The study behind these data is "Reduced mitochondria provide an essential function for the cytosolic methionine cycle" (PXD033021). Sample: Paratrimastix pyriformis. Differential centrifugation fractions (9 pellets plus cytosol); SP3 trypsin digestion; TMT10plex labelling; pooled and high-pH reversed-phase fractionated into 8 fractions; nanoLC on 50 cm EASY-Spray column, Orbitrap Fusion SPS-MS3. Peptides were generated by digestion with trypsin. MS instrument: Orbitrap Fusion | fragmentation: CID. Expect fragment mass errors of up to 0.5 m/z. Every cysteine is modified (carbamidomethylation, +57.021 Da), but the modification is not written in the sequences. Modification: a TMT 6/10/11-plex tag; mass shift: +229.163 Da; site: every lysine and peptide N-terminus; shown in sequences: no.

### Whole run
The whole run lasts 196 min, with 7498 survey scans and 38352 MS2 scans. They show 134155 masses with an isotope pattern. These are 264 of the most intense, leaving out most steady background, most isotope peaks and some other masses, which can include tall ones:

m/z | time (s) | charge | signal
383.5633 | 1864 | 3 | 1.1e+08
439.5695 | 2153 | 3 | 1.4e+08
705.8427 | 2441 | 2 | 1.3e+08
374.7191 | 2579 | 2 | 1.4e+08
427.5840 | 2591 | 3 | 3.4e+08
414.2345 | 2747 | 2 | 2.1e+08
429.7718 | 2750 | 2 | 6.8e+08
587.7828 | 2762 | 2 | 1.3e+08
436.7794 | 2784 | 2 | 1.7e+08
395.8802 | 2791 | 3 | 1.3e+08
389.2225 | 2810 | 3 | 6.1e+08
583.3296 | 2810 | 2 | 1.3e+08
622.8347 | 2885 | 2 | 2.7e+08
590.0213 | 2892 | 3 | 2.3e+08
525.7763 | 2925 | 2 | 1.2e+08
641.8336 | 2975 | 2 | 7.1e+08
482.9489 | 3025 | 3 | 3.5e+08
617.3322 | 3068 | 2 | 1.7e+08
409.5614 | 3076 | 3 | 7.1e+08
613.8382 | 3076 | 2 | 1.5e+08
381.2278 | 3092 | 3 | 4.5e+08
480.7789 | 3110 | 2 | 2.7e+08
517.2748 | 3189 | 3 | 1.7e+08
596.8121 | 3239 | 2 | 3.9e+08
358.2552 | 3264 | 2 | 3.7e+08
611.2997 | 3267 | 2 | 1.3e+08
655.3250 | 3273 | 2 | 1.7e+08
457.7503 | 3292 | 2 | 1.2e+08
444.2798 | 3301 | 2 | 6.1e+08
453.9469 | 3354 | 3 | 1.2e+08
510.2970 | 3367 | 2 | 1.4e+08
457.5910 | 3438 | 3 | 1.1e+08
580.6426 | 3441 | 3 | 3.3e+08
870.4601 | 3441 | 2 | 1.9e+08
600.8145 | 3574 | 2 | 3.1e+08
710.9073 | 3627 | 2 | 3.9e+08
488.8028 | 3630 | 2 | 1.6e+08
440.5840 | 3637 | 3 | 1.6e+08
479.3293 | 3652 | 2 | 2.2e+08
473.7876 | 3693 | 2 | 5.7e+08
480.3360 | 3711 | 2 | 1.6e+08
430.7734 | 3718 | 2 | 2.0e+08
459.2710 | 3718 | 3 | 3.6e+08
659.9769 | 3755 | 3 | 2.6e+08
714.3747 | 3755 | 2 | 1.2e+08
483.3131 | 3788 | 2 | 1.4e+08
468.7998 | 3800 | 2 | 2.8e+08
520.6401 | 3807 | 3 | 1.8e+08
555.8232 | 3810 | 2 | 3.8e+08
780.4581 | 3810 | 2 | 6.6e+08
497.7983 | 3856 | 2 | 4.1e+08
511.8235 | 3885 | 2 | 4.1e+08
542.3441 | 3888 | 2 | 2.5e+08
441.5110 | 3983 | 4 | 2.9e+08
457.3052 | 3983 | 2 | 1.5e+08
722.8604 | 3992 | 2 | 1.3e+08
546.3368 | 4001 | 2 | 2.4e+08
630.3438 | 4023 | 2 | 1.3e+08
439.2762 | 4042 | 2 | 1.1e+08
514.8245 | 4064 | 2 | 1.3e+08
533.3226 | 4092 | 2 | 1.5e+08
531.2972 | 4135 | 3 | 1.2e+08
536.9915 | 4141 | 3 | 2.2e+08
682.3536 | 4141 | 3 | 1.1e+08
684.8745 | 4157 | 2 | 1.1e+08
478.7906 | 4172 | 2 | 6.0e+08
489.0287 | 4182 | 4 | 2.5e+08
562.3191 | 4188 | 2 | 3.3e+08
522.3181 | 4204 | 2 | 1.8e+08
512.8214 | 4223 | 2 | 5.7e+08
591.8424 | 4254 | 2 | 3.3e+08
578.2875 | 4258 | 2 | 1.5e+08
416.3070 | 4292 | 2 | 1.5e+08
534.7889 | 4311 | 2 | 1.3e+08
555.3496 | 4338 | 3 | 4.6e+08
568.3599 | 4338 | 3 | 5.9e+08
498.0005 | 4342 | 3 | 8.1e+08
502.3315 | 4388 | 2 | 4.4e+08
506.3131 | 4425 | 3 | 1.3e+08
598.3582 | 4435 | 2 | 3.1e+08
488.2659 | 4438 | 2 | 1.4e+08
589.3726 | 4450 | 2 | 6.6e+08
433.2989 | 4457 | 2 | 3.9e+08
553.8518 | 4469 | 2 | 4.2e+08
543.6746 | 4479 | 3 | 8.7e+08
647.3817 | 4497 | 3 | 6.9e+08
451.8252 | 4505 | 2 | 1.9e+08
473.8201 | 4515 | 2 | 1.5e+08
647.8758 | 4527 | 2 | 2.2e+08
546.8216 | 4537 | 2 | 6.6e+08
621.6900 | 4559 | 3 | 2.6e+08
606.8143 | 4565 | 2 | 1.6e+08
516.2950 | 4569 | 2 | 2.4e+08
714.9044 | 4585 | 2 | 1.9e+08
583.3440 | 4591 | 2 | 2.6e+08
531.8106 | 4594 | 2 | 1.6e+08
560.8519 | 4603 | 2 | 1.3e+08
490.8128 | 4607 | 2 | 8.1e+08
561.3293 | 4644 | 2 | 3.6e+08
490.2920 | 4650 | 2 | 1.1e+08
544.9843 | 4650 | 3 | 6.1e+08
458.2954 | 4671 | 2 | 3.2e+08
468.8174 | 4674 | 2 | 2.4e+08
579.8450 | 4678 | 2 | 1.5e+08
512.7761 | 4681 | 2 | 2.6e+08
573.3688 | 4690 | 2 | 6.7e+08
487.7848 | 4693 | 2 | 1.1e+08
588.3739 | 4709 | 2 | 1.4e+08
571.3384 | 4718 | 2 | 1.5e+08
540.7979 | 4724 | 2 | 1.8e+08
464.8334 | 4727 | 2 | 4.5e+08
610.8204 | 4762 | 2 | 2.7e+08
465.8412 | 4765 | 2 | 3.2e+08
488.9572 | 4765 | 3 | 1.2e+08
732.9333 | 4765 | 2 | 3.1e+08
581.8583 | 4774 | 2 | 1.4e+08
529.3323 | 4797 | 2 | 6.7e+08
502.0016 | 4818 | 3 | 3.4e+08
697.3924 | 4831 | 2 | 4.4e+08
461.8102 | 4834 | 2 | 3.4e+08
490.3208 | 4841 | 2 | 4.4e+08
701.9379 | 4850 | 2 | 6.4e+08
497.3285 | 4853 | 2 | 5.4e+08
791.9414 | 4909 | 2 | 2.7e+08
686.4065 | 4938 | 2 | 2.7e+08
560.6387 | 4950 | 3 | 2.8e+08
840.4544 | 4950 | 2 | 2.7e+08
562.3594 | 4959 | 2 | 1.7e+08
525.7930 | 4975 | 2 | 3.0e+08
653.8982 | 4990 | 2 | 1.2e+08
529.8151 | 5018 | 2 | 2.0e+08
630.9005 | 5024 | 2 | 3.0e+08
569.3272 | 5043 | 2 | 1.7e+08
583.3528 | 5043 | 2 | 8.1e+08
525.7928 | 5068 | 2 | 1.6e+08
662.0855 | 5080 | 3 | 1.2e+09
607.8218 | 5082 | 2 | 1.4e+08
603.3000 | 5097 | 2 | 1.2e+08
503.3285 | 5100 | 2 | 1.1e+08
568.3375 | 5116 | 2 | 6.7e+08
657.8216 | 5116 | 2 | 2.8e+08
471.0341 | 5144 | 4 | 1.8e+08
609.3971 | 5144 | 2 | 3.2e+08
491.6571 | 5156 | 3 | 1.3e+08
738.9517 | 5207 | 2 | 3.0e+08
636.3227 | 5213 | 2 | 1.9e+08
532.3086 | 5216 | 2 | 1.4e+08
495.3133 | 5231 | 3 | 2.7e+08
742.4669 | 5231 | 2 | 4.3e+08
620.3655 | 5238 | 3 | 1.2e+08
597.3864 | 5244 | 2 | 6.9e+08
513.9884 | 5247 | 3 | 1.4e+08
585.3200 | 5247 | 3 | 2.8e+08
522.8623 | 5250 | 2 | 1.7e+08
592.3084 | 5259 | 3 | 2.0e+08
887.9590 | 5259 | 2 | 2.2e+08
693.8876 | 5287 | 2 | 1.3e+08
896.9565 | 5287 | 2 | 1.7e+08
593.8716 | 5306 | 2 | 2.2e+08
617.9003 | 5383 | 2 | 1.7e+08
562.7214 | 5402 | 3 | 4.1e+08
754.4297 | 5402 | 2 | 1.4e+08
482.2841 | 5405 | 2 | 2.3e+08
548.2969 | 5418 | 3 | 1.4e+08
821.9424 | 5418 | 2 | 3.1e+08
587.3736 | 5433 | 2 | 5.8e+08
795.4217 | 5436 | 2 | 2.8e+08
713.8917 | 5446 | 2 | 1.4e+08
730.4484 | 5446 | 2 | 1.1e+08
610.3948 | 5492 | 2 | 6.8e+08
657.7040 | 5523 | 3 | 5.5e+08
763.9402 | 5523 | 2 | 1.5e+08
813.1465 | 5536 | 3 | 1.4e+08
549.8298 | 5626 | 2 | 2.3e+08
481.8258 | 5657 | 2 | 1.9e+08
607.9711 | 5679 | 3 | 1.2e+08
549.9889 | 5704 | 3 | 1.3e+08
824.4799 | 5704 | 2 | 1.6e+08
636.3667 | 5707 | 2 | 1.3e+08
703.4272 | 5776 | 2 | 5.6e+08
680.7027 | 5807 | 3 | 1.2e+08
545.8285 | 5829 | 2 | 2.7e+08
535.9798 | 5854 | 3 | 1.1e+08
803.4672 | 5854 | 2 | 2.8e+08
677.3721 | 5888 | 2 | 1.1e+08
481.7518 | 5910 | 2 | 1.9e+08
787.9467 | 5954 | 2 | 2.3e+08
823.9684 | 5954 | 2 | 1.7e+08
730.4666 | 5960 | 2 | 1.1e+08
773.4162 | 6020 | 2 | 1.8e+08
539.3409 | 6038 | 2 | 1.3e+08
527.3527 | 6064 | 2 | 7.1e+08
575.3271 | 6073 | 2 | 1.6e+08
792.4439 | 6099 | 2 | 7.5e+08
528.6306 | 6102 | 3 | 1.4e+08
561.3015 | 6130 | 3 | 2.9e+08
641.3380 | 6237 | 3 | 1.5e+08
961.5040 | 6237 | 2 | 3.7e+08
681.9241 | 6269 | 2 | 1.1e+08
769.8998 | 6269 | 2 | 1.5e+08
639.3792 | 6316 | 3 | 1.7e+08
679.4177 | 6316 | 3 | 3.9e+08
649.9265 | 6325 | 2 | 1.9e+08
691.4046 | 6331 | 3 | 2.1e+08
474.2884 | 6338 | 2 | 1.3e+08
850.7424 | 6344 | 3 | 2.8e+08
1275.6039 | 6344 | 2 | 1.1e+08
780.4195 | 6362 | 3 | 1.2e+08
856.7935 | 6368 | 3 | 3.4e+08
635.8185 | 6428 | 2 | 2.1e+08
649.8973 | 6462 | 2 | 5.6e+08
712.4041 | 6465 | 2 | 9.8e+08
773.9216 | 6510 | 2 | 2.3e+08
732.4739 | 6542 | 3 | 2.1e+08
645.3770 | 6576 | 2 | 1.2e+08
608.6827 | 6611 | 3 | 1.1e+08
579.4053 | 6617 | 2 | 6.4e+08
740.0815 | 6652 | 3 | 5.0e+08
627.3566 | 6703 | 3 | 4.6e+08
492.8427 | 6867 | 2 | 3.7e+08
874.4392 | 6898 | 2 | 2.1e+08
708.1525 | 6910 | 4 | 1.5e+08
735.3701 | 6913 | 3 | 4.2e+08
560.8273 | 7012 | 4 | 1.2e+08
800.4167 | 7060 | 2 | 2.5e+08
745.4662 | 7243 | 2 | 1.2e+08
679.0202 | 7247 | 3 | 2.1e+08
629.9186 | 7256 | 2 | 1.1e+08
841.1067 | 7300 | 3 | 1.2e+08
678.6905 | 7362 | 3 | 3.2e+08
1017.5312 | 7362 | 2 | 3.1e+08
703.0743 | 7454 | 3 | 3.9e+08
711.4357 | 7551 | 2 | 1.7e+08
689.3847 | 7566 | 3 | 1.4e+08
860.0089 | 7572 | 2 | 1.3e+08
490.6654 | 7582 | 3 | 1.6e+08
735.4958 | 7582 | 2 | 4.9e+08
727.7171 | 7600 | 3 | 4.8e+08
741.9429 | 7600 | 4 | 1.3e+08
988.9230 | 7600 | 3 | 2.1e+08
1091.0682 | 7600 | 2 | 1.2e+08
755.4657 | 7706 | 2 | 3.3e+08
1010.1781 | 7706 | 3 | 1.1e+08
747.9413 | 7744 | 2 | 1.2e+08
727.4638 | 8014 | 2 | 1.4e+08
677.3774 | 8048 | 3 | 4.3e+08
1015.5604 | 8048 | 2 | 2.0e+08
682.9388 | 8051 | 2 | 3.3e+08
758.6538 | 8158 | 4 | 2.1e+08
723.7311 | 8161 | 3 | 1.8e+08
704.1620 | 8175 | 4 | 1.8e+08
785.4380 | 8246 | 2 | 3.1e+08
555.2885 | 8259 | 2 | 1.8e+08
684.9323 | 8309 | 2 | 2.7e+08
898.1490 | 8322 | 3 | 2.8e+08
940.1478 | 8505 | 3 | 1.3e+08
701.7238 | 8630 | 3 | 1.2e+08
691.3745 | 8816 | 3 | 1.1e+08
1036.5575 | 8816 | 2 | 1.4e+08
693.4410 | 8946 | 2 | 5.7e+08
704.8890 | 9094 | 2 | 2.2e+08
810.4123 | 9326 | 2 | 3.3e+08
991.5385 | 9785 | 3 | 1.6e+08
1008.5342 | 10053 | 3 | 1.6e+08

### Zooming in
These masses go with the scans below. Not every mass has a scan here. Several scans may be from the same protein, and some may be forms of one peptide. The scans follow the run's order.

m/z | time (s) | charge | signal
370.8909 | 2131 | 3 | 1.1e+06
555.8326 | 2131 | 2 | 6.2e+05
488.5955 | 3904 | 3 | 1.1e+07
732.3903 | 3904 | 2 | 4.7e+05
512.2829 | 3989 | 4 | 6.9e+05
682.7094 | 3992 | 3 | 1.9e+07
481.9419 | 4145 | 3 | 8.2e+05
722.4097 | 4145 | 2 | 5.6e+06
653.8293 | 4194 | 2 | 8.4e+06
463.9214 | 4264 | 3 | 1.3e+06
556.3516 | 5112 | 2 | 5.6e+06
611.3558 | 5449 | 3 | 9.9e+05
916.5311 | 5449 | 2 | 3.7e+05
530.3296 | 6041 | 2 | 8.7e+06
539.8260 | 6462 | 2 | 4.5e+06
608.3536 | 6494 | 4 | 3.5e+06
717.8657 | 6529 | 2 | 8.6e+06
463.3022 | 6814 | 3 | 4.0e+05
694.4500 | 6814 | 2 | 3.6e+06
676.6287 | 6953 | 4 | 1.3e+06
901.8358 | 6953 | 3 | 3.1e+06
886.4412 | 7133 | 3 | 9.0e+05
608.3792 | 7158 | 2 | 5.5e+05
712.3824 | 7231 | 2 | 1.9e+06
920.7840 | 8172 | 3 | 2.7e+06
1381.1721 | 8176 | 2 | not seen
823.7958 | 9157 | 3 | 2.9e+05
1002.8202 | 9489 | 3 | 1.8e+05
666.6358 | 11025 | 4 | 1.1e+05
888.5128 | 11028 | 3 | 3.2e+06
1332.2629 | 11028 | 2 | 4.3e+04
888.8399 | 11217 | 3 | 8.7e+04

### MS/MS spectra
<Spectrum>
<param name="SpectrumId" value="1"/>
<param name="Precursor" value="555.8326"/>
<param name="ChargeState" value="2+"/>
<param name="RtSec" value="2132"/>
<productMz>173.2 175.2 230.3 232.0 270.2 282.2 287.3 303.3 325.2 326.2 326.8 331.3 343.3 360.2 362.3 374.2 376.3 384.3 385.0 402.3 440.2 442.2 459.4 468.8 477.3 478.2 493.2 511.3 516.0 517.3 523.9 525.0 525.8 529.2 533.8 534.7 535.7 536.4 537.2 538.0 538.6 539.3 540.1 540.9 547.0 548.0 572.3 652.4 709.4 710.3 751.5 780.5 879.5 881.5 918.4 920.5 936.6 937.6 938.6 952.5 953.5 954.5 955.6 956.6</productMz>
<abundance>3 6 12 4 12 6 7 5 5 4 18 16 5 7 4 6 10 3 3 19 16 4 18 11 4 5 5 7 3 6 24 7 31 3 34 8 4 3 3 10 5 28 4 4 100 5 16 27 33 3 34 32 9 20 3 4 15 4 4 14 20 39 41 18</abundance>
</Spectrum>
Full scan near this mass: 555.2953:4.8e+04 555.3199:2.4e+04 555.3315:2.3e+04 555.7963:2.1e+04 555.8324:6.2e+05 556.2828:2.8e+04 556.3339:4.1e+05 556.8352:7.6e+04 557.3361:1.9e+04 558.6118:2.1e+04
Possible identities:
  TAHLVQGR (secure)
From: Uncharacterized protein (PAPYR_799, A0ABQ8UUH3)
Peak annotations: 175.2 -> y1+, 230.3 -> y4++, 232.0 -> y2+, 303.3 -> a1+, 326.8 -> b4++, 331.3 -> b1+, 360.2 -> y3+, 374.2 -> a2+, 376.3 -> b5++, 384.3 -> b2-H2O+, 402.3 -> b2+, 442.2 -> y4-NH3+, 459.4 -> y4+, 511.3 -> a3+, 539.3 -> b3+, 540.1 -> b3+ iso1, 547.0 -> p-H2O++, 572.3 -> y5+, 652.4 -> b4+, 709.4 -> y6+, 710.3 -> y6+ iso1, 751.5 -> b5+, 780.5 -> y7+, 879.5 -> b6+, 936.6 -> b7+, 937.6 -> b7+ iso1

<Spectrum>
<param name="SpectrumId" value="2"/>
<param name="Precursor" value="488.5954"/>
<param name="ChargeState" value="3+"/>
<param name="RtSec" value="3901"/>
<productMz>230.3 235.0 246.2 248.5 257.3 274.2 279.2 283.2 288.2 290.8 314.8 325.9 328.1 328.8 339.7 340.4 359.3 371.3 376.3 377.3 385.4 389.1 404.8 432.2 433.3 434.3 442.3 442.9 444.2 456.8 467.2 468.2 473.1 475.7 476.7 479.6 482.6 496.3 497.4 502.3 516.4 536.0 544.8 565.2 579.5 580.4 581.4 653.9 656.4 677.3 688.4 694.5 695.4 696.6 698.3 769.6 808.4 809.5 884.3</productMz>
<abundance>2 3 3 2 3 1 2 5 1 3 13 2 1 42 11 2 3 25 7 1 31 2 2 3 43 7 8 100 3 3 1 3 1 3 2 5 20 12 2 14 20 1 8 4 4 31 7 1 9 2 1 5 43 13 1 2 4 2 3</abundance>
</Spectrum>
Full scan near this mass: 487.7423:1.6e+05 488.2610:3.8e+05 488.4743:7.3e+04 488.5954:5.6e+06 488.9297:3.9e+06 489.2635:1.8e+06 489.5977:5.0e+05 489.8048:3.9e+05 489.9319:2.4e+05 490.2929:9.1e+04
Possible identities:
  EHCIDFGK (secure)
From: Band 7 domain-containing protein (PAPYR_3000, A0ABQ8UQP2)
Peak annotations: 290.8 -> y3++, 328.8 -> b3++, 376.3 -> y1+, 377.3 -> y1+ iso1, 385.4 -> b4++, 433.3 -> y2+, 434.3 -> y2+ iso1, 442.9 -> b5++, 468.2 -> a2+, 482.6 -> p-H2O+++, 496.3 -> b2+, 497.4 -> b2+ iso1, 516.4 -> b6++, 580.4 -> y3+, 581.4 -> y3+ iso1, 656.4 -> b3+, 695.4 -> y4+, 696.6 -> y4+ iso1, 808.4 -> y5+, 809.5 -> y5+ iso1, 884.3 -> b5+

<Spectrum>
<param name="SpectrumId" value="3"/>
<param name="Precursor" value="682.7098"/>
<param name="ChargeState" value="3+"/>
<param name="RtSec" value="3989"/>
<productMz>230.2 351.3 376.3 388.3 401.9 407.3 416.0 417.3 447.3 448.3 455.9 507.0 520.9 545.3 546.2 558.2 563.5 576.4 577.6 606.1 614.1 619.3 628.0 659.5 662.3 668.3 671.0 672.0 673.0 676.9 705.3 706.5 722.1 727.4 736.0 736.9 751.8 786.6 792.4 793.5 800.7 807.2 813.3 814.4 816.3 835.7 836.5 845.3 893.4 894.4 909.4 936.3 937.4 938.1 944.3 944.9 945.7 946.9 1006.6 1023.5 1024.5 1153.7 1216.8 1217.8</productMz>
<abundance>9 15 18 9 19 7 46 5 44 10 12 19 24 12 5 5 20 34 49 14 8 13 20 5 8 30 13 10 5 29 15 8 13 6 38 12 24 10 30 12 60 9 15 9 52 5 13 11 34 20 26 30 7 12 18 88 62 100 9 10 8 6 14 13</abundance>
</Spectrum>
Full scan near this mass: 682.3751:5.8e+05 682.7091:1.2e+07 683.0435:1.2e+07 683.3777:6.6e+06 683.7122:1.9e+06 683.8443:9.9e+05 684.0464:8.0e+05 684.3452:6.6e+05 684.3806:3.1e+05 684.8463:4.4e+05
Possible identities:
  GEEREPLITSEEAK (secure)
From: Magnesium transporter NIPA3 (PAPYR_7321, A0ABQ8UHR7)
Peak annotations: 351.3 -> b4++, 376.3 -> y1+, 388.3 -> a2+, 416.0 -> b5++ or b2+, 447.3 -> y2+, 448.3 -> y2+ iso1, 520.9 -> b7++, 545.3 -> b3+, 546.2 -> b3+ iso1, 576.4 -> y3+, 577.6 -> b8++, 628.0 -> b9++, 662.3 -> b10-H2O++, 676.9 -> p-H2O+++, 705.3 -> y4+, 706.5 -> y4+ iso1, 736.0 -> b11++, 751.8 -> y11++, 792.4 -> y5+, 793.5 -> y5+ iso1, 800.7 -> b12++, 813.3 -> b5-NH3+, 814.4 -> b5-NH3+ iso1, 816.3 -> y12++, 893.4 -> y6+, 894.4 -> y6+ iso1, 909.4 -> b6-H2O+, 1006.6 -> y7+, 1023.5 -> b7-NH3+, 1153.7 -> b8+, 1216.8 -> y9+, 1217.8 -> y9+ iso1

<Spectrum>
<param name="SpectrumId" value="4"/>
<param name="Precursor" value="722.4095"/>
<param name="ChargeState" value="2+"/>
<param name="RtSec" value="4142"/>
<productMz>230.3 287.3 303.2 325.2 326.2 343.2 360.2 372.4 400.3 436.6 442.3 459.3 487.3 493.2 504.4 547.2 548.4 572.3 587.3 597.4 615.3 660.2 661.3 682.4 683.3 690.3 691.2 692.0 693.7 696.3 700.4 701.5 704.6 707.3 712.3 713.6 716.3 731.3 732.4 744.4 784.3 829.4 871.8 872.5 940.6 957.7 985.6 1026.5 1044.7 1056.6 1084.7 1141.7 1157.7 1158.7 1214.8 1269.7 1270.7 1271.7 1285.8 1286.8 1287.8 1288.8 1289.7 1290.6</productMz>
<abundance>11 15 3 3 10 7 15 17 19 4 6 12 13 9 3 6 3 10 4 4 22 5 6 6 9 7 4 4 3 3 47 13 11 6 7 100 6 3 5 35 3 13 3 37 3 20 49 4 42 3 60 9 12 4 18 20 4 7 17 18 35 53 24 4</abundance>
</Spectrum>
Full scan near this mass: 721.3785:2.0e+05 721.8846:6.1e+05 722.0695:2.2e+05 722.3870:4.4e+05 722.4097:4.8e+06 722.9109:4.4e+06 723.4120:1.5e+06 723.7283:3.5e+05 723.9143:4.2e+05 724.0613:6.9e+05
Possible identities:
  GLSQEQLVGQR (secure)
From: acetyl-CoA carboxytransferase (PAPYR_5624, A0ABQ8UHD7)
Peak annotations: 287.3 -> b1+, 303.2 -> y2+, 343.2 -> y3-NH3+, 360.2 -> y3+, 372.4 -> a2+, 400.3 -> b2+, 442.3 -> y4-NH3+, 459.3 -> y4+, 487.3 -> b3+, 572.3 -> y5+, 587.3 -> a4+, 597.4 -> b4-H2O+, 615.3 -> b4+, 700.4 -> y6+, 701.5 -> y6+ iso1, 713.6 -> p-H2O++, 716.3 -> a5+, 744.4 -> b5+, 829.4 -> y7+, 872.5 -> b6+, 940.6 -> y8-NH3+, 985.6 -> b7+, 1026.5 -> y9-H2O+, 1044.7 -> y9+, 1056.6 -> a8+, 1084.7 -> b8+, 1141.7 -> b9+, 1157.7 -> y10+, 1158.7 -> y10+ iso1, 1269.7 -> b10+, 1270.7 -> b10+ iso1

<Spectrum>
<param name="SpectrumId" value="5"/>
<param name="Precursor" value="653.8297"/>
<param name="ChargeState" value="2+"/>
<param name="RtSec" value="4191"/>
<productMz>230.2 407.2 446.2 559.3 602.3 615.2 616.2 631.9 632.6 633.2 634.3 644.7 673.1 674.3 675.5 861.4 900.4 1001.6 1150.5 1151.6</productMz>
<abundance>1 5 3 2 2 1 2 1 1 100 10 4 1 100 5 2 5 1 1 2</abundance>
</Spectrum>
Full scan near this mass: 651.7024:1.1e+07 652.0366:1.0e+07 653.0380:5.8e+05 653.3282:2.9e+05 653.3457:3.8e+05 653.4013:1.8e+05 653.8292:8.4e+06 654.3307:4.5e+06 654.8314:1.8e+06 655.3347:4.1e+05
Possible identities:
  SELDPETMR (secure)
From: acetyl-CoA carboxytransferase (PAPYR_5624, A0ABQ8UHD7)
Peak annotations: 407.2 -> y3+, 446.2 -> b2+, 559.3 -> b3+, 633.2 -> y5+, 634.3 -> y5+ iso1, 644.7 -> p-H2O++, 674.3 -> b4+, 675.5 -> b4+ iso1, 900.4 -> b6+, 1001.6 -> b7+

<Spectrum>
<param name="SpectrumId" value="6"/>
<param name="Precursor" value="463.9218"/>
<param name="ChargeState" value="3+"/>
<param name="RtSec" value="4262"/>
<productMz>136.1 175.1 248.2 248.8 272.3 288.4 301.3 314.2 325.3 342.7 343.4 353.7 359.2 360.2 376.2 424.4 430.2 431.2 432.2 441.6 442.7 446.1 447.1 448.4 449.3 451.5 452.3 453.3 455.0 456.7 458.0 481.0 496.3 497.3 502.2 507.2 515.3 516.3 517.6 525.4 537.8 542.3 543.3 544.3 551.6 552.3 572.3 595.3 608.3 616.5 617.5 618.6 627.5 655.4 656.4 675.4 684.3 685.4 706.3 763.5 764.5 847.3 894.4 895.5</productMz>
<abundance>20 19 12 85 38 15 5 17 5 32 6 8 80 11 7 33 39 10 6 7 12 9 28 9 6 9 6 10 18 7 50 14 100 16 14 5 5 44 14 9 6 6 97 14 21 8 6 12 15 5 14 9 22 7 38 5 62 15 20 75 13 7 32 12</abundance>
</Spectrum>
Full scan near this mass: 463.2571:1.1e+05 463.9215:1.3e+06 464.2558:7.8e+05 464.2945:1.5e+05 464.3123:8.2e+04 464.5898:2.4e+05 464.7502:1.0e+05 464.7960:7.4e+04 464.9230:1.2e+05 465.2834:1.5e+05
Possible identities:
  AELYGMHAIR (secure)
From: Uncharacterized protein (PAPYR_799, A0ABQ8UUH3)
Peak annotations: 136.1 -> immonium Y, 175.1 -> y1+, 248.8 -> y4++, 272.3 -> b3++, 301.3 -> b1+, 314.2 -> y5++, 342.7 -> y6++, 359.2 -> y3+, 360.2 -> y3+ iso1, 424.4 -> y7++, 430.2 -> b2+, 431.2 -> b2+ iso1, 458.0 -> p-H2O+++, 481.0 -> y8++, 496.3 -> y4+, 497.3 -> y4+ iso1, 515.3 -> a3+, 516.3 -> b7++, 525.4 -> b3-H2O+, 543.3 -> b3+, 544.3 -> b3+ iso1, 551.6 -> b8++, 608.3 -> b9++, 627.5 -> y5+, 684.3 -> y6+, 685.4 -> y6+ iso1, 706.3 -> b4+, 763.5 -> b5+, 764.5 -> b5+ iso1, 847.3 -> y7+, 894.4 -> b6+, 895.5 -> b6+ iso1

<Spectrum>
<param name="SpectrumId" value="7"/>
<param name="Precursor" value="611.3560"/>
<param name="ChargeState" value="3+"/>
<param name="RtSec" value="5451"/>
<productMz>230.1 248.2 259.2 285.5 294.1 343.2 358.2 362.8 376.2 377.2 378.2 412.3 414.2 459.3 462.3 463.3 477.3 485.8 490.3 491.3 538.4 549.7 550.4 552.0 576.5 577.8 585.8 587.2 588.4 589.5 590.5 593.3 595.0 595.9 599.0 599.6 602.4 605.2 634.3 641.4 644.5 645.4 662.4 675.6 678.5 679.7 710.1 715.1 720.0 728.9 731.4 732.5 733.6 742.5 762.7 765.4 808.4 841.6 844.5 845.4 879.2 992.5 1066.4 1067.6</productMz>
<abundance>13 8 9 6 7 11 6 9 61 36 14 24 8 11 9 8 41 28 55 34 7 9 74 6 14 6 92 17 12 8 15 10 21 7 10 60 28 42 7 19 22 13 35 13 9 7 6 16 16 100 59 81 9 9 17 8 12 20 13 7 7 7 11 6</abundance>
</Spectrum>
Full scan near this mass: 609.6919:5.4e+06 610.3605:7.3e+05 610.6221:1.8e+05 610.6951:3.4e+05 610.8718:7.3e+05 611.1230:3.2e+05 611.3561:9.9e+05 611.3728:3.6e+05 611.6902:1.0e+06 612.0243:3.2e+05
Possible identities:
  AGAIVTVEEAGQTK (secure)
From: Uncharacterized protein (PAPYR_799, A0ABQ8UUH3)
Peak annotations: 376.2 -> y1+, 412.3 -> b7-H2O++, 459.3 -> y2-H2O+, 477.3 -> y2+, 485.8 -> b8++, 550.4 -> b9++, 585.8 -> b10++, 587.2 -> y9-H2O++ or y3-H2O+, 641.4 -> b5+, 662.4 -> y4+, 678.5 -> b12++, 720.0 -> b13-H2O++, 728.9 -> b13++, 742.5 -> b6+, 841.6 -> b7+, 844.5 -> y6-H2O+, 845.4 -> y6-H2O+ iso1

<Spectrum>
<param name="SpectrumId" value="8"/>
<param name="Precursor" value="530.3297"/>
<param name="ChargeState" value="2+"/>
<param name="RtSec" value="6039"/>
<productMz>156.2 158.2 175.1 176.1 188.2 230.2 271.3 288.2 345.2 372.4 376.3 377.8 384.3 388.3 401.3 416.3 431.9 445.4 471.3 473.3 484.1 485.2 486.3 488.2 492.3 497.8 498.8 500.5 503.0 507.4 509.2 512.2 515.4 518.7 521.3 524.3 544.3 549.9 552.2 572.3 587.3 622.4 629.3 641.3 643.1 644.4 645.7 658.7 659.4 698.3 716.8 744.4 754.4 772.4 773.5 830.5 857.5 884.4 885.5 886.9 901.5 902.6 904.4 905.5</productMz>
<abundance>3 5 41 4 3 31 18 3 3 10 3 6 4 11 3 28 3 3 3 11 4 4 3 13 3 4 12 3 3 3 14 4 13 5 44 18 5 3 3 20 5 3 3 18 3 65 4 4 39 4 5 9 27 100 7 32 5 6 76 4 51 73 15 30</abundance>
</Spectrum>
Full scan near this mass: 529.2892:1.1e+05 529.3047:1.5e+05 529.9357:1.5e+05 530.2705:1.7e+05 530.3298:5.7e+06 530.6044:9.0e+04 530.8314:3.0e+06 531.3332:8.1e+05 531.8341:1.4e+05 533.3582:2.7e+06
Possible identities:
  WGVSIIR (secure)
From: Band 7 domain-containing protein (PAPYR_3000, A0ABQ8UQP2)
Peak annotations: 158.2 -> y1-NH3+, 175.1 -> y1+, 271.3 -> y2-NH3+, 288.2 -> y2+, 384.3 -> y3-NH3+, 388.3 -> a1+, 401.3 -> y3+, 416.3 -> b1+, 471.3 -> y4-NH3+, 473.3 -> b2+, 488.2 -> y4+, 521.3 -> p-H2O++, 544.3 -> a3+, 572.3 -> b3+, 641.3 -> b4-H2O+, 644.4 -> y6+, 659.4 -> b4+, 754.4 -> b5-H2O+, 772.4 -> b5+, 773.5 -> b5+ iso1, 857.5 -> a6+, 885.5 -> b6+

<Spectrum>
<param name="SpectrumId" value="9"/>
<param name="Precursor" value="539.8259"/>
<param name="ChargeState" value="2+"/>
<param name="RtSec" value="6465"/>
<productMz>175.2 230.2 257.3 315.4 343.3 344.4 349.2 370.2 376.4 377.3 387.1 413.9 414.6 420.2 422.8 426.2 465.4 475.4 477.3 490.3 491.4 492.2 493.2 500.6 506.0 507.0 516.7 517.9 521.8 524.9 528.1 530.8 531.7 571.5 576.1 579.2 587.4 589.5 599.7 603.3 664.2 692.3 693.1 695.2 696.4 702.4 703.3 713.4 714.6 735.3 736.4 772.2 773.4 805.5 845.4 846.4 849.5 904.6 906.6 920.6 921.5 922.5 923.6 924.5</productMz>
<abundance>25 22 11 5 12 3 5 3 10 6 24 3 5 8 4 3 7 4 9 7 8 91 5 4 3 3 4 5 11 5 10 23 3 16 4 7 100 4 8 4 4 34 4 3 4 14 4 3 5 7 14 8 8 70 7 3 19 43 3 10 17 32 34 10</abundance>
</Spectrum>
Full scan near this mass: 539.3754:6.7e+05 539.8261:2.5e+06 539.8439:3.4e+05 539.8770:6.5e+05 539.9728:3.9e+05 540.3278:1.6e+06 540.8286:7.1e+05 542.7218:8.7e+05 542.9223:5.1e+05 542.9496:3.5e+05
Possible identities:
  FDSLLVR (secure)
From: acetyl-CoA carboxytransferase (PAPYR_5624, A0ABQ8UHD7)
Peak annotations: 175.2 -> y1+, 349.2 -> a1+, 370.2 -> y3-NH3+, 492.2 -> b2+, 493.2 -> b2+ iso1, 530.8 -> p-H2O++, 579.2 -> b3+, 587.4 -> y5+, 692.3 -> b4+, 693.1 -> b4+ iso1, 702.4 -> y6+, 703.3 -> y6+ iso1, 805.5 -> b5+, 904.6 -> b6+

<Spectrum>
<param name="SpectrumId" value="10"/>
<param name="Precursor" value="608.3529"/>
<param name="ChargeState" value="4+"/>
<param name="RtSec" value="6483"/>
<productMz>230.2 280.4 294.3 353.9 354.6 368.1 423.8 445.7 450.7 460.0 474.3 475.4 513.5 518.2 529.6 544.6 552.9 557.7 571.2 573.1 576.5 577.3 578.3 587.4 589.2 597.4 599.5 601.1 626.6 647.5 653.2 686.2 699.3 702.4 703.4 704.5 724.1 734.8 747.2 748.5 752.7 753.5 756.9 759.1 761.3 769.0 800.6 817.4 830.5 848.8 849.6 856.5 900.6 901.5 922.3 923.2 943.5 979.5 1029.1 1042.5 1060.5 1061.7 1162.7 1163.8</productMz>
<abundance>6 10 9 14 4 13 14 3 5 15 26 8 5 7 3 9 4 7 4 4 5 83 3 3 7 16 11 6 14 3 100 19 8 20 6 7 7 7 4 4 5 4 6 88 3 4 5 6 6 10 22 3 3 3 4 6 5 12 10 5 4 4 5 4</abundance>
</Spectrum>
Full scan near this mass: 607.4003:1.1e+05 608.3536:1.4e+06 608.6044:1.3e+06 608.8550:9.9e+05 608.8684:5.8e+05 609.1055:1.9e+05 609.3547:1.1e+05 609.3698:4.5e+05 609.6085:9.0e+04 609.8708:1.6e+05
Possible identities:
  KFPSPPRPFTDLDVISR (secure)
From: acetyl-CoA carboxytransferase (PAPYR_5624, A0ABQ8UHD7)
Peak annotations: 294.3 -> b1++, 368.1 -> b2++, 460.0 -> y8++ or b4++, 474.3 -> y4+, 475.4 -> y4+ iso1, 577.3 -> b11+++, 587.4 -> b1+, 589.2 -> y5+, 653.2 -> b13+++, 686.2 -> b14+++, 699.3 -> y12-H2O++, 702.4 -> y6+, 703.4 -> y6+ iso1, 817.4 -> y7+, 848.8 -> y15++, 979.5 -> b13++, 1029.1 -> b14++, 1162.7 -> y10+, 1163.8 -> y10+ iso1

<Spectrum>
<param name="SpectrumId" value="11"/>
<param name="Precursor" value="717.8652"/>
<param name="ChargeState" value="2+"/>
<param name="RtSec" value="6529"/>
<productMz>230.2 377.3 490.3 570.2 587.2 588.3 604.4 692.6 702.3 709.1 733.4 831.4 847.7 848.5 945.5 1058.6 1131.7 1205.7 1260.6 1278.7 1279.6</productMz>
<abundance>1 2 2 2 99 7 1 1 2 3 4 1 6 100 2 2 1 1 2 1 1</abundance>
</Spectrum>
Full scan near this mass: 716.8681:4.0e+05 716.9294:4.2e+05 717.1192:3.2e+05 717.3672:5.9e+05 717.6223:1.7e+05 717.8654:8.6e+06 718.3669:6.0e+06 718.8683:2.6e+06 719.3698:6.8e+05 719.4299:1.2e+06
Possible identities:
  FLNEDPWER (secure)
From: acetyl-CoA carboxytransferase (PAPYR_5624, A0ABQ8UHD7)
Peak annotations: 377.3 -> b1+, 570.2 -> y4-NH3+, 587.2 -> y4+, 588.3 -> y4+ iso1, 604.4 -> b3+, 702.3 -> y5+, 709.1 -> p-H2O++, 733.4 -> b4+, 848.5 -> b5+, 1260.6 -> b8+

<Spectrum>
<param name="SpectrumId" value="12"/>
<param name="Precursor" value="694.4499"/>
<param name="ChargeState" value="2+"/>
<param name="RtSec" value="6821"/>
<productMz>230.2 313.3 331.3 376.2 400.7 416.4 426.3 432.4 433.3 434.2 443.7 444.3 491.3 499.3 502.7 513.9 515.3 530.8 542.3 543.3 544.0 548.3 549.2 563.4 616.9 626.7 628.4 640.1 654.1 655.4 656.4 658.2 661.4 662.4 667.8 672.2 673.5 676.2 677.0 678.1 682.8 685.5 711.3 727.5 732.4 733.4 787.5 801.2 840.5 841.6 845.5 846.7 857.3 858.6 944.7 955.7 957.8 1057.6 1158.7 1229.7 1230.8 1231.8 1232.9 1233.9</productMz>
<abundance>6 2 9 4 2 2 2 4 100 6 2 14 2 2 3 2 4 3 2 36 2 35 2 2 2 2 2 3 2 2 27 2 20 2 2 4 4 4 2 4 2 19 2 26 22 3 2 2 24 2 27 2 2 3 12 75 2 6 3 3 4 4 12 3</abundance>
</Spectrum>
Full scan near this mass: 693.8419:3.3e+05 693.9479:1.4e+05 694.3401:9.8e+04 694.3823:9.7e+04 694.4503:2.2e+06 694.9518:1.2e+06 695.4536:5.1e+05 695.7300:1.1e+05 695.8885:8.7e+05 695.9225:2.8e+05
Possible identities:
  TLVIALN(deam)GK (secure)
From: acetyl-CoA carboxytransferase (PAPYR_5624, A0ABQ8UHD7)
Peak annotations: 331.3 -> b1+, 376.2 -> y1+, 433.3 -> y2+, 434.2 -> y2+ iso1, 444.3 -> b2+, 515.3 -> a3+, 543.3 -> b3+, 548.3 -> y3+, 549.2 -> y3+ iso1, 656.4 -> b4+, 661.4 -> y4+, 662.4 -> y4+ iso1, 685.5 -> p-H2O++, 727.5 -> b5+, 732.4 -> y5+, 733.4 -> y5+ iso1, 840.5 -> b6+, 841.6 -> b6+ iso1, 845.5 -> y6+, 846.7 -> y6+ iso1, 944.7 -> y7+, 955.7 -> b7+, 1057.6 -> y8+

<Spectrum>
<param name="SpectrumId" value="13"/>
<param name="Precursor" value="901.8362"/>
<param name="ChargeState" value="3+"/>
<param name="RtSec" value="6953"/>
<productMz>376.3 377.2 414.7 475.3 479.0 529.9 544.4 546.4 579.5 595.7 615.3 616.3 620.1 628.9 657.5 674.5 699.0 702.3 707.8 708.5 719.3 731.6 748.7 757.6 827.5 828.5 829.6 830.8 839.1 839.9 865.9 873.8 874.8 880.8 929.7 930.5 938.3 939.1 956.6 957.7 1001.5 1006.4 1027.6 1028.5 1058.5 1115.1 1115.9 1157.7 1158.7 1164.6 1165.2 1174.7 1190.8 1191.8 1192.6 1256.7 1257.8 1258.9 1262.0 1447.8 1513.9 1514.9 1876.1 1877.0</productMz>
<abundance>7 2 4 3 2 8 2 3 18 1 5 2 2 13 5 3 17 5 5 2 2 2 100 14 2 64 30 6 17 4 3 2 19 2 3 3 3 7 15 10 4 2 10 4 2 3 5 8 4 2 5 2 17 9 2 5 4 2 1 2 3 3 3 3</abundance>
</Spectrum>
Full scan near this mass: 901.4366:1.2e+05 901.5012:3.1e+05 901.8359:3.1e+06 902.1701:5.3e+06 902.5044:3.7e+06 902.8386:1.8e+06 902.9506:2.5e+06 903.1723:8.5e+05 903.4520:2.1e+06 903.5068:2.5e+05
Possible identities:
  SQVASPMAGVVGTVYAQPGQAVK (secure)
From: acetyl-CoA carboxytransferase (PAPYR_5624, A0ABQ8UHD7)
Peak annotations: 376.3 -> y1+, 377.2 -> y1+ iso1, 414.7 -> y6++, 475.3 -> y2+, 479.0 -> y7++, 544.4 -> b3+, 546.4 -> y3+, 579.5 -> b10++, 615.3 -> b4+, 616.3 -> b4+ iso1, 628.9 -> b11++, 674.5 -> y4+, 699.0 -> b13-H2O++, 702.3 -> b5+, 707.8 -> b13++, 748.7 -> b14-H2O++, 757.6 -> b14++, 828.5 -> y6+, 829.6 -> y6+ iso1, 839.1 -> b15++, 874.8 -> b16++, 929.7 -> b17-H2O++, 956.6 -> y7+, 957.7 -> y7+ iso1, 1027.6 -> y8+, 1028.5 -> y8+ iso1, 1058.5 -> b9+, 1115.1 -> b21++, 1157.7 -> b10+, 1158.7 -> b10+ iso1, 1164.6 -> b22++, 1190.8 -> y9+, 1191.8 -> y9+ iso1, 1256.7 -> b11+, 1257.8 -> b11+ iso1, 1447.8 -> y12+, 1513.9 -> b14+, 1514.9 -> b14+ iso1, 1876.1 -> b17+, 1877.0 -> b17+ iso1

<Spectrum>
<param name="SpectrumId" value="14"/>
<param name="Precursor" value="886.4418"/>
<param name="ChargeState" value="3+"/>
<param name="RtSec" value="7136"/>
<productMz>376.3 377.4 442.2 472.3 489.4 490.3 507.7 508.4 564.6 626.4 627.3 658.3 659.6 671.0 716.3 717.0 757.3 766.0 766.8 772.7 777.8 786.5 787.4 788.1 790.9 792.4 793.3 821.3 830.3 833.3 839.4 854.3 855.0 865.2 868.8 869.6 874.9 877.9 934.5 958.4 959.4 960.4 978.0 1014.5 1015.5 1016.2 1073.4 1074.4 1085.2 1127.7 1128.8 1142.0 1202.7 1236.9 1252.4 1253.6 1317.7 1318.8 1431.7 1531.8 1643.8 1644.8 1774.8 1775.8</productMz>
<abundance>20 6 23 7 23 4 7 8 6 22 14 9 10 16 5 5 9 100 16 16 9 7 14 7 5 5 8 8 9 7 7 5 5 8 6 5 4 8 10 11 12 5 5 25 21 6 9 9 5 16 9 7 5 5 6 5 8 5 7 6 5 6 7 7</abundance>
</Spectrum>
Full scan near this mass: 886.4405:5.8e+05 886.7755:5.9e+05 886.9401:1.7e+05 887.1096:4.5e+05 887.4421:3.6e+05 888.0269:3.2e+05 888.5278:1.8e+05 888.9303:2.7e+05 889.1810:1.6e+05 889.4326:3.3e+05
Possible identities:
  LEWNDADEDNVIMPCHLK (secure)
From: Transcription initiation factor TFIID subunit 5 (PAPYR_5605, A0ABQ8UJQ3)
Peak annotations: 376.3 -> y1+, 377.4 -> y1+ iso1, 442.2 -> y5++ or y9-NH3+++, 489.4 -> y2+, 490.3 -> y2+ iso1, 564.6 -> y7++, 626.4 -> y3+, 658.3 -> b3+, 659.6 -> b9++, 671.0 -> y9++, 716.3 -> b10++, 757.3 -> b11-H2O++ or b11-NH3++, 766.0 -> b11++, 772.7 -> y17+++, 786.5 -> y4+, 934.5 -> y14-H2O++, 958.4 -> b6+, 1014.5 -> y6+, 1015.5 -> y6+ iso1, 1073.4 -> b7+, 1127.7 -> y7+, 1128.8 -> y7+ iso1, 1202.7 -> b8+, 1317.7 -> b9+, 1318.8 -> b9+ iso1, 1431.7 -> b10+, 1643.8 -> b12+, 1644.8 -> b12+ iso1, 1774.8 -> b13+, 1775.8 -> b13+ iso1

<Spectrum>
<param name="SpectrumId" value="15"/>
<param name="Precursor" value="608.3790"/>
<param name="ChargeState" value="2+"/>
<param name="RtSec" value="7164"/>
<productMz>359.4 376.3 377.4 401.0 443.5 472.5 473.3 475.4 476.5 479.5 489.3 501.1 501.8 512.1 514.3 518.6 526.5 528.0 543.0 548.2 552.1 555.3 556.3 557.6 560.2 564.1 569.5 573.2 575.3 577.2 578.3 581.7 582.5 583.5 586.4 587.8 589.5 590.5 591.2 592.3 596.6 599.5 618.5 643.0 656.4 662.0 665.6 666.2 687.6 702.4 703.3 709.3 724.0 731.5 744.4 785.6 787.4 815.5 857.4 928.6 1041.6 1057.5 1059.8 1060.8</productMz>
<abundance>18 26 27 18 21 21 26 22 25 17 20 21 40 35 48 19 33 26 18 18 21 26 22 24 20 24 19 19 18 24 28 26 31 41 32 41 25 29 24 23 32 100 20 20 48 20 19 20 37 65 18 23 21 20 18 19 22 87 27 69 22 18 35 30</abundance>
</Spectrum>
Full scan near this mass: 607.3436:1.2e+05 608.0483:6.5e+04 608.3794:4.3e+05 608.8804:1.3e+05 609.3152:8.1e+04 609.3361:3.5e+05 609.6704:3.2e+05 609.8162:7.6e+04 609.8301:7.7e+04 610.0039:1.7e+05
Possible identities:
  EITELLLR (secure)
From: Dynein axonemal assembly factor 11-like CS domain-containing protein (PAPYR_3369, A0ABQ8USM4)
Peak annotations: 514.3 -> y4+, 555.3 -> b3-H2O+, 573.2 -> b3+, 599.5 -> p-H2O++, 702.4 -> b4+, 703.3 -> b4+ iso1, 744.4 -> y6+, 815.5 -> b5+, 857.4 -> y7+, 928.6 -> b6+, 1041.6 -> b7+

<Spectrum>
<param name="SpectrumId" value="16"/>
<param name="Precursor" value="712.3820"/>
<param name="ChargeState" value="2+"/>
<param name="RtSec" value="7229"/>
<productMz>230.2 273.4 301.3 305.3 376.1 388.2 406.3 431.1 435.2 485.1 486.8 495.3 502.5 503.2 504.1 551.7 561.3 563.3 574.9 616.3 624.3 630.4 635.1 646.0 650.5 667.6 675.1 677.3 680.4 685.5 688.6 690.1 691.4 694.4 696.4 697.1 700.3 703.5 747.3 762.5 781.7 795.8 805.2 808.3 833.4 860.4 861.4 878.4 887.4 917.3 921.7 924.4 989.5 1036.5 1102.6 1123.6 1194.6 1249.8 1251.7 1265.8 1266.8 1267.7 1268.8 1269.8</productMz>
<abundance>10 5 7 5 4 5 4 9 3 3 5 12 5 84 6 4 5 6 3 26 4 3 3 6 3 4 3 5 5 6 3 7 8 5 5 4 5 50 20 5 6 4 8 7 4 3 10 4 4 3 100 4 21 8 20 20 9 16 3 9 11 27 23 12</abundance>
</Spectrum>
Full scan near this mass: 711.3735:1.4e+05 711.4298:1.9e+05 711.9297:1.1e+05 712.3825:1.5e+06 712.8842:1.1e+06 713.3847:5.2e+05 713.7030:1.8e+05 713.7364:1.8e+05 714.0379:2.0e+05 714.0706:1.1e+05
Possible identities:
  ASDLMNQIFR (secure)
From: Uncharacterized protein (PAPYR_799, A0ABQ8UUH3)
Peak annotations: 273.4 -> a1+, 301.3 -> b1+, 305.3 -> y2-NH3+, 388.2 -> b2+, 435.2 -> y3+, 503.2 -> b3+, 504.1 -> b3+ iso1, 563.3 -> y4+, 616.3 -> b4+, 677.3 -> y5+, 703.5 -> p-H2O++, 747.3 -> b5+, 808.3 -> y6+, 861.4 -> b6+, 921.7 -> y7+, 989.5 -> b7+, 1036.5 -> y8+, 1102.6 -> b8+, 1123.6 -> y9+, 1249.8 -> b9+

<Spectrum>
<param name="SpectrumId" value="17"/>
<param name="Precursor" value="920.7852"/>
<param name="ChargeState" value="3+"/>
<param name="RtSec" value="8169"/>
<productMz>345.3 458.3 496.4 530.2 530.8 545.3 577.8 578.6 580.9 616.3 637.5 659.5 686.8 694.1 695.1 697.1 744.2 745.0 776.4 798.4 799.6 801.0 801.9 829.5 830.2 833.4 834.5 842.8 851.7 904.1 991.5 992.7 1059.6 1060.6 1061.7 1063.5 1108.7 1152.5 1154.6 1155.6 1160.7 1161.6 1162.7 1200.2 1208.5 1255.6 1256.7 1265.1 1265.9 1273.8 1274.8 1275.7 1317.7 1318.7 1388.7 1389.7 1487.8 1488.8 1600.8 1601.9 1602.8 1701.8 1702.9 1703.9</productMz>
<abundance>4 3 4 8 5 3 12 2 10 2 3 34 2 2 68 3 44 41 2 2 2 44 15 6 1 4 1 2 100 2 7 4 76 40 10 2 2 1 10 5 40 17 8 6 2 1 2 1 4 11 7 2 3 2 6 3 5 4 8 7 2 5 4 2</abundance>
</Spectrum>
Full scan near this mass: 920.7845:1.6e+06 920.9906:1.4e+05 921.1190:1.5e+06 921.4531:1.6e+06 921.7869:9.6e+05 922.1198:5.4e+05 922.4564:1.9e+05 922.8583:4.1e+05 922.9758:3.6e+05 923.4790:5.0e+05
Possible identities:
  VGMCENAYYAVITPEGCASILGR (secure)
From: acetyl-CoA carboxytransferase (PAPYR_5624, A0ABQ8UHD7)
Peak annotations: 345.3 -> y3+, 458.3 -> y4+, 545.3 -> y5+, 577.8 -> b8++, 580.9 -> y11++, 616.3 -> y6+, 637.5 -> y12++, 659.5 -> b9++, 695.1 -> b10++, 744.2 -> b11++, 776.4 -> y7+, 801.0 -> b12++, 833.4 -> y8+, 834.5 -> y8+ iso1, 851.7 -> b13++, 991.5 -> b7+, 992.7 -> b7+ iso1, 1059.6 -> y10+, 1060.6 -> y10+ iso1, 1154.6 -> b8+, 1155.6 -> b8+ iso1, 1160.7 -> y11+, 1161.6 -> y11+ iso1, 1273.8 -> y12+, 1274.8 -> y12+ iso1, 1317.7 -> b9+, 1318.7 -> b9+ iso1, 1388.7 -> b10+, 1389.7 -> b10+ iso1, 1487.8 -> b11+, 1488.8 -> b11+ iso1, 1600.8 -> b12+, 1601.9 -> b12+ iso1, 1701.8 -> b13+, 1702.9 -> b13+ iso1

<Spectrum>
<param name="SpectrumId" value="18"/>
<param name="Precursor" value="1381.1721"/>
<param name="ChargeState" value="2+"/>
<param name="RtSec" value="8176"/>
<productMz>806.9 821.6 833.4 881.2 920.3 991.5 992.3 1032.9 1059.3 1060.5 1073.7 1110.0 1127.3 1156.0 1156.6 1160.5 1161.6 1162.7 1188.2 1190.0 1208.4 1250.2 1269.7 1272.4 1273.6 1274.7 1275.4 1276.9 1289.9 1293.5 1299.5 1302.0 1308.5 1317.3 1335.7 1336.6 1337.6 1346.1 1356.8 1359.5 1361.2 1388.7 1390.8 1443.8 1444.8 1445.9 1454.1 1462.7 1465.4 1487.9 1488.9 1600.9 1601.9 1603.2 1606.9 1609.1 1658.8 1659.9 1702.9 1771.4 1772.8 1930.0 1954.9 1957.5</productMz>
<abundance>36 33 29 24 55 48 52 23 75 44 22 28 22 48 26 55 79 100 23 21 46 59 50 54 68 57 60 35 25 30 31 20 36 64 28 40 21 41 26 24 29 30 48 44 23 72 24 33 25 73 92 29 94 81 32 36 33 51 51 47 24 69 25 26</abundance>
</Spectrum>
Possible identities:
  VGMCENAYYAVITPEGCASILGR isolated at M+1 (secure)
From: acetyl-CoA carboxytransferase (PAPYR_5624, A0ABQ8UHD7)
Peak annotations: 833.4 -> y8+, 920.3 -> b6+, 991.5 -> b7+, 1059.3 -> y10+, 1060.5 -> y10+ iso1, 1160.5 -> y11+, 1188.2 -> y21++, 1273.6 -> y12+, 1274.7 -> y12+ iso1, 1299.5 -> b9-H2O+, 1388.7 -> b10+, 1443.8 -> y14+, 1444.8 -> y14+ iso1, 1600.9 -> b12+, 1606.9 -> y15+, 1954.9 -> y18+

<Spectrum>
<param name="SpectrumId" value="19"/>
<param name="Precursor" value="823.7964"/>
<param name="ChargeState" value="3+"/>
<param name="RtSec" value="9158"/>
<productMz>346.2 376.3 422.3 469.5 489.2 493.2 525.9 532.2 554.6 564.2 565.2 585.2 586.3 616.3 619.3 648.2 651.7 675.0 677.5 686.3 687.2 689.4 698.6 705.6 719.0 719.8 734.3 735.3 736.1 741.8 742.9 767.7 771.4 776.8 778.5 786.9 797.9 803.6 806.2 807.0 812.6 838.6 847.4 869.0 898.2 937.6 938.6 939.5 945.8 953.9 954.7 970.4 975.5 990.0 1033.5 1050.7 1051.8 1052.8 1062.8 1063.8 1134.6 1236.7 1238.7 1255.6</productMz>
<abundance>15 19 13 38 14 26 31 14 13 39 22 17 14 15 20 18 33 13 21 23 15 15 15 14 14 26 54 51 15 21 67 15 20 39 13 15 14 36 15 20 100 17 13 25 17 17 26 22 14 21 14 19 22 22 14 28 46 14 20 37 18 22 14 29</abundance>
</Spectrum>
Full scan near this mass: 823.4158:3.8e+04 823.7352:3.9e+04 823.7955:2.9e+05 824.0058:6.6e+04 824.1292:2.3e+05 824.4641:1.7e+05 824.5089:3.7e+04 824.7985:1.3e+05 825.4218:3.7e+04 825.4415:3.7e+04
Possible identities:
  VPIVSIVIGEGGSGGALGLAM(ox)GNR (probable)
From: acetyl-CoA carboxytransferase (PAPYR_5624, A0ABQ8UHD7)
Peak annotations: 346.2 -> y3+, 469.5 -> b7++, 493.2 -> y4+, 525.9 -> b8++, 564.2 -> y5+, 734.3 -> y7+, 776.8 -> b15++, 838.6 -> b6+, 847.4 -> y8+, 937.6 -> b7+, 953.9 -> b19++, 975.5 -> y10+, 1050.7 -> b8+, 1062.8 -> b21++, 1236.7 -> b10+

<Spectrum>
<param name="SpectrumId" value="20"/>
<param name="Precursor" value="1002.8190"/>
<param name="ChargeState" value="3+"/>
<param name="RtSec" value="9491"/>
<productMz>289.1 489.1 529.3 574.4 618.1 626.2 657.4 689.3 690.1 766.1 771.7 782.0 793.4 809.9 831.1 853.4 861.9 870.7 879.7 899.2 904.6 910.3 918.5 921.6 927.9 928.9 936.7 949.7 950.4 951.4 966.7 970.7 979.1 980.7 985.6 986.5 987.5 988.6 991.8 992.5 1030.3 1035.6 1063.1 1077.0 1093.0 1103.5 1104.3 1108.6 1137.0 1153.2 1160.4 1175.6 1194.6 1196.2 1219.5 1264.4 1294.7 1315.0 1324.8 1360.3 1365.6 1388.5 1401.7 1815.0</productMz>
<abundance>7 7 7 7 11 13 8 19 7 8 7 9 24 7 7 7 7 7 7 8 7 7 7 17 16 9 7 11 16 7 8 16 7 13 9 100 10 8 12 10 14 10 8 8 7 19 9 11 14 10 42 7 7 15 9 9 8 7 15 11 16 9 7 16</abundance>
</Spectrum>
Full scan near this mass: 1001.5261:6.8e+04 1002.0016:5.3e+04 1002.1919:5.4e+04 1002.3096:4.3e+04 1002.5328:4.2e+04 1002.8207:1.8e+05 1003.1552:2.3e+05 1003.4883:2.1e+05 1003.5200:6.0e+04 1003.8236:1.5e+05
Possible identities:
  GGPPSPAGAGSSGDFIESAWFLAEEAGGR (probable)
From: Serine/threonine-protein phosphatase (PAPYR_6496, A0ABQ8UF97)
Peak annotations: 289.1 -> y3+, 489.1 -> y5+, 618.1 -> y6+, 689.3 -> y7+, 690.1 -> y7+ iso1, 793.4 -> b7+, 921.6 -> b9+, 927.9 -> y17++, 936.7 -> b19++, 949.7 -> y9+, 1103.5 -> b21++, 1388.5 -> b27++

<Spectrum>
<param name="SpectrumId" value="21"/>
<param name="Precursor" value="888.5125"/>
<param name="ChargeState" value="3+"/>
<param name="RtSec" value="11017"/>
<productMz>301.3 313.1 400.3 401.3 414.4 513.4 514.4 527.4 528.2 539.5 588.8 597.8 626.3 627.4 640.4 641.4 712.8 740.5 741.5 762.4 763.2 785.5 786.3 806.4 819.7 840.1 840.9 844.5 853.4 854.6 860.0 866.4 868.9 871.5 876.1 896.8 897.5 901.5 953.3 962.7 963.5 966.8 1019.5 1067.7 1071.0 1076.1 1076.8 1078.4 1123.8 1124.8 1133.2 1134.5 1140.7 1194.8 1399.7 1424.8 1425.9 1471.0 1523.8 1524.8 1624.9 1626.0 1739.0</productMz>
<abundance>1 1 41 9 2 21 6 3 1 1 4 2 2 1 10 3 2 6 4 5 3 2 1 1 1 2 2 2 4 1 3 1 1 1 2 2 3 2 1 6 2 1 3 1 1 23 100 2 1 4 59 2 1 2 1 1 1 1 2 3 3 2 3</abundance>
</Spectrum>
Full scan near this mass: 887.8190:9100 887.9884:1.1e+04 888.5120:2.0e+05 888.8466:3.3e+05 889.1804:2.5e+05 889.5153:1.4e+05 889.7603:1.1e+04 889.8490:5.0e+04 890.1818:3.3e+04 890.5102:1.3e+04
Possible identities:
  AILLPQETVDDVSSLLNILPQR (secure)
From: Band 7 domain-containing protein (PAPYR_3000, A0ABQ8UQP2)
Peak annotations: 400.3 -> y3+, 401.3 -> y3+ iso1, 513.4 -> y4+, 514.4 -> y4+ iso1, 527.4 -> b3+, 528.2 -> b3+ iso1, 626.3 -> y5+, 627.4 -> y5+ iso1, 640.4 -> b4+, 641.4 -> b4+ iso1, 740.5 -> y6+, 741.5 -> y6+ iso1, 762.4 -> b12++, 853.4 -> y7+, 854.6 -> y7+ iso1, 962.7 -> b16++, 1019.5 -> b17++, 1076.1 -> b18++, 1424.8 -> b11+, 1523.8 -> b12+

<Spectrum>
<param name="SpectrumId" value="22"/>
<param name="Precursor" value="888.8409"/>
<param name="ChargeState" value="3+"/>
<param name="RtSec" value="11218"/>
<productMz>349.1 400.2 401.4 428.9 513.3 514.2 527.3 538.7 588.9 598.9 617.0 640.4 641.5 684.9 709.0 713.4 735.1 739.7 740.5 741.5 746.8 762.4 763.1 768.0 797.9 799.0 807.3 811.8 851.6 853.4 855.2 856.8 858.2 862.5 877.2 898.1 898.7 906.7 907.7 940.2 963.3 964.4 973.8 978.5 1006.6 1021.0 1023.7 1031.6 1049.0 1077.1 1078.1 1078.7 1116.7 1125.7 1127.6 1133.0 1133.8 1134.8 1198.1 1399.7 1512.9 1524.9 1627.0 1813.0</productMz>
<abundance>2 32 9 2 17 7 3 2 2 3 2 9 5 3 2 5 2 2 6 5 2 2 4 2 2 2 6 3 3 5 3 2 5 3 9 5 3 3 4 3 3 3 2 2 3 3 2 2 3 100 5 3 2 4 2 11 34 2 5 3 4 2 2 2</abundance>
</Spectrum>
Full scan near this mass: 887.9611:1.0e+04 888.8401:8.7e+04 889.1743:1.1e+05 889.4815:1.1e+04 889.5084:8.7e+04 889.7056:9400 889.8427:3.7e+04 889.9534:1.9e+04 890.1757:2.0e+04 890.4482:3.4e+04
Compared with scan 21, this peptide measures about 0.99 Da heavier. Recurring here: scan 21's b3+, b4+, y3+, y4+, y6+ and y7+.
Possible identities:
  AILLPQ(deam)ETVDDVSSLLNILPQR (favoured)
From: Band 7 domain-containing protein (PAPYR_3000, A0ABQ8UQP2), if the peptide is right
Peak annotations: 400.2 -> y3+, 513.3 -> y4+, 514.2 -> y4+ iso1, 527.3 -> b3+, 640.4 -> b4+, 641.5 -> b4+ iso1, 713.4 -> b11++, 740.5 -> y6+, 763.1 -> b12++, 853.4 -> y7+, 978.5 -> b7-NH3+, 1077.1 -> b18++, 1133.0 -> b19++

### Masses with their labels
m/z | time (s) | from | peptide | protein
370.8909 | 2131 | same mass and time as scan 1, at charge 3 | TAHLVQGR | Uncharacterized protein (A0ABQ8UUH3)
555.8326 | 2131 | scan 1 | TAHLVQGR | Uncharacterized protein (A0ABQ8UUH3)
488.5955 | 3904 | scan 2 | EHCIDFGK | Band 7 domain-containing protein (A0ABQ8UQP2)
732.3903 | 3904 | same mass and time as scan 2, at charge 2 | EHCIDFGK | Band 7 domain-containing protein (A0ABQ8UQP2)
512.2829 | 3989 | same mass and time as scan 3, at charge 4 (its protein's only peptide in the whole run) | GEEREPLITSEEAK | Magnesium transporter NIPA3 (A0ABQ8UHR7) (rests on one peptide)
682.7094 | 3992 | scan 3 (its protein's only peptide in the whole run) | GEEREPLITSEEAK | Magnesium transporter NIPA3 (A0ABQ8UHR7) (rests on one peptide)
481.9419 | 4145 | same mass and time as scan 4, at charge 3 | GLSQEQLVGQR | acetyl-CoA carboxytransferase (A0ABQ8UHD7)
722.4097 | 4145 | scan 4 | GLSQEQLVGQR | acetyl-CoA carboxytransferase (A0ABQ8UHD7)
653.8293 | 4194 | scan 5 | SELDPETMR | acetyl-CoA carboxytransferase (A0ABQ8UHD7)
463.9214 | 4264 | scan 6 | AELYGMHAIR | Uncharacterized protein (A0ABQ8UUH3)
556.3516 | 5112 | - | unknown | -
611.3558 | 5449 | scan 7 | AGAIVTVEEAGQTK | Uncharacterized protein (A0ABQ8UUH3)
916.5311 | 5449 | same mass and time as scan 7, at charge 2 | AGAIVTVEEAGQTK | Uncharacterized protein (A0ABQ8UUH3)
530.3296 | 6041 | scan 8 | WGVSIIR | Band 7 domain-containing protein (A0ABQ8UQP2)
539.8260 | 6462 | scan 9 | FDSLLVR | acetyl-CoA carboxytransferase (A0ABQ8UHD7)
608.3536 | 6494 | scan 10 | KFPSPPRPFTDLDVISR | acetyl-CoA carboxytransferase (A0ABQ8UHD7)
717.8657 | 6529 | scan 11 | FLNEDPWER | acetyl-CoA carboxytransferase (A0ABQ8UHD7)
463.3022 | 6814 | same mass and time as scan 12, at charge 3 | TLVIALN(deam)GK | acetyl-CoA carboxytransferase (A0ABQ8UHD7)
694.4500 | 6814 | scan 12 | TLVIALN(deam)GK | acetyl-CoA carboxytransferase (A0ABQ8UHD7)
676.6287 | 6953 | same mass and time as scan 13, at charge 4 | SQVASPMAGVVGTVYAQPGQAVK | acetyl-CoA carboxytransferase (A0ABQ8UHD7)
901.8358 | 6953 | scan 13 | SQVASPMAGVVGTVYAQPGQAVK | acetyl-CoA carboxytransferase (A0ABQ8UHD7)
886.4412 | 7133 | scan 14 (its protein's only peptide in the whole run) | LEWNDADEDNVIMPCHLK | Transcription initiation factor TFIID subunit 5 (A0ABQ8UJQ3) (rests on one peptide)
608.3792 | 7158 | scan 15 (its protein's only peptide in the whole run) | EITELLLR | Dynein axonemal assembly factor 11-like CS domain-containing protein (A0ABQ8USM4) (rests on one peptide)
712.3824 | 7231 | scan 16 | ASDLMNQIFR | Uncharacterized protein (A0ABQ8UUH3)
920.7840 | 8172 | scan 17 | VGMCENAYYAVITPEGCASILGR | acetyl-CoA carboxytransferase (A0ABQ8UHD7)
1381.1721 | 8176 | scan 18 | VGMCENAYYAVITPEGCASILGR isolated at M+1 | acetyl-CoA carboxytransferase (A0ABQ8UHD7)
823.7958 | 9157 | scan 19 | VPIVSIVIGEGGSGGALGLAM(ox)GNR | acetyl-CoA carboxytransferase (A0ABQ8UHD7)
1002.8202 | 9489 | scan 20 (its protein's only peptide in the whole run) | GGPPSPAGAGSSGDFIESAWFLAEEAGGR | Serine/threonine-protein phosphatase (A0ABQ8UF97) (rests on one peptide)
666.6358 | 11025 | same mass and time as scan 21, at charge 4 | AILLPQETVDDVSSLLNILPQR | Band 7 domain-containing protein (A0ABQ8UQP2)
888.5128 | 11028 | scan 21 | AILLPQETVDDVSSLLNILPQR | Band 7 domain-containing protein (A0ABQ8UQP2)
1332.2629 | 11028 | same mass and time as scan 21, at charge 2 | AILLPQETVDDVSSLLNILPQR | Band 7 domain-containing protein (A0ABQ8UQP2)
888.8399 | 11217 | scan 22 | AILLPQ(deam)ETVDDVSSLLNILPQR (uncertain) | Band 7 domain-containing protein (A0ABQ8UQP2), if the peptide is right

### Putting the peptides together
- Scans 1, 6, 7 and 16: 4 peptides of Uncharacterized protein (PAPYR_799, A0ABQ8UUH3). These scans cover residues 48-57, 518-527, 619-632 and 685-692 of its 740 residues.
- Scans 2, 8 and 21: 3 peptides of Band 7 domain-containing protein (PAPYR_3000, A0ABQ8UQP2). These scans cover residues 115-122, 202-208 and 331-352 of its 353 residues. Scan 22 may belong here too.
- Scans 4, 5, 9, 10, 11, 12, 13, 17, 18 and 19: 9 peptides of acetyl-CoA carboxytransferase (PAPYR_5624, A0ABQ8UHD7). These scans cover residues 449-495, 572-582, 624-630, 750-758, 1136-1152, 1198-1206, 1238-1246 and 1272-1294 of its 1345 residues.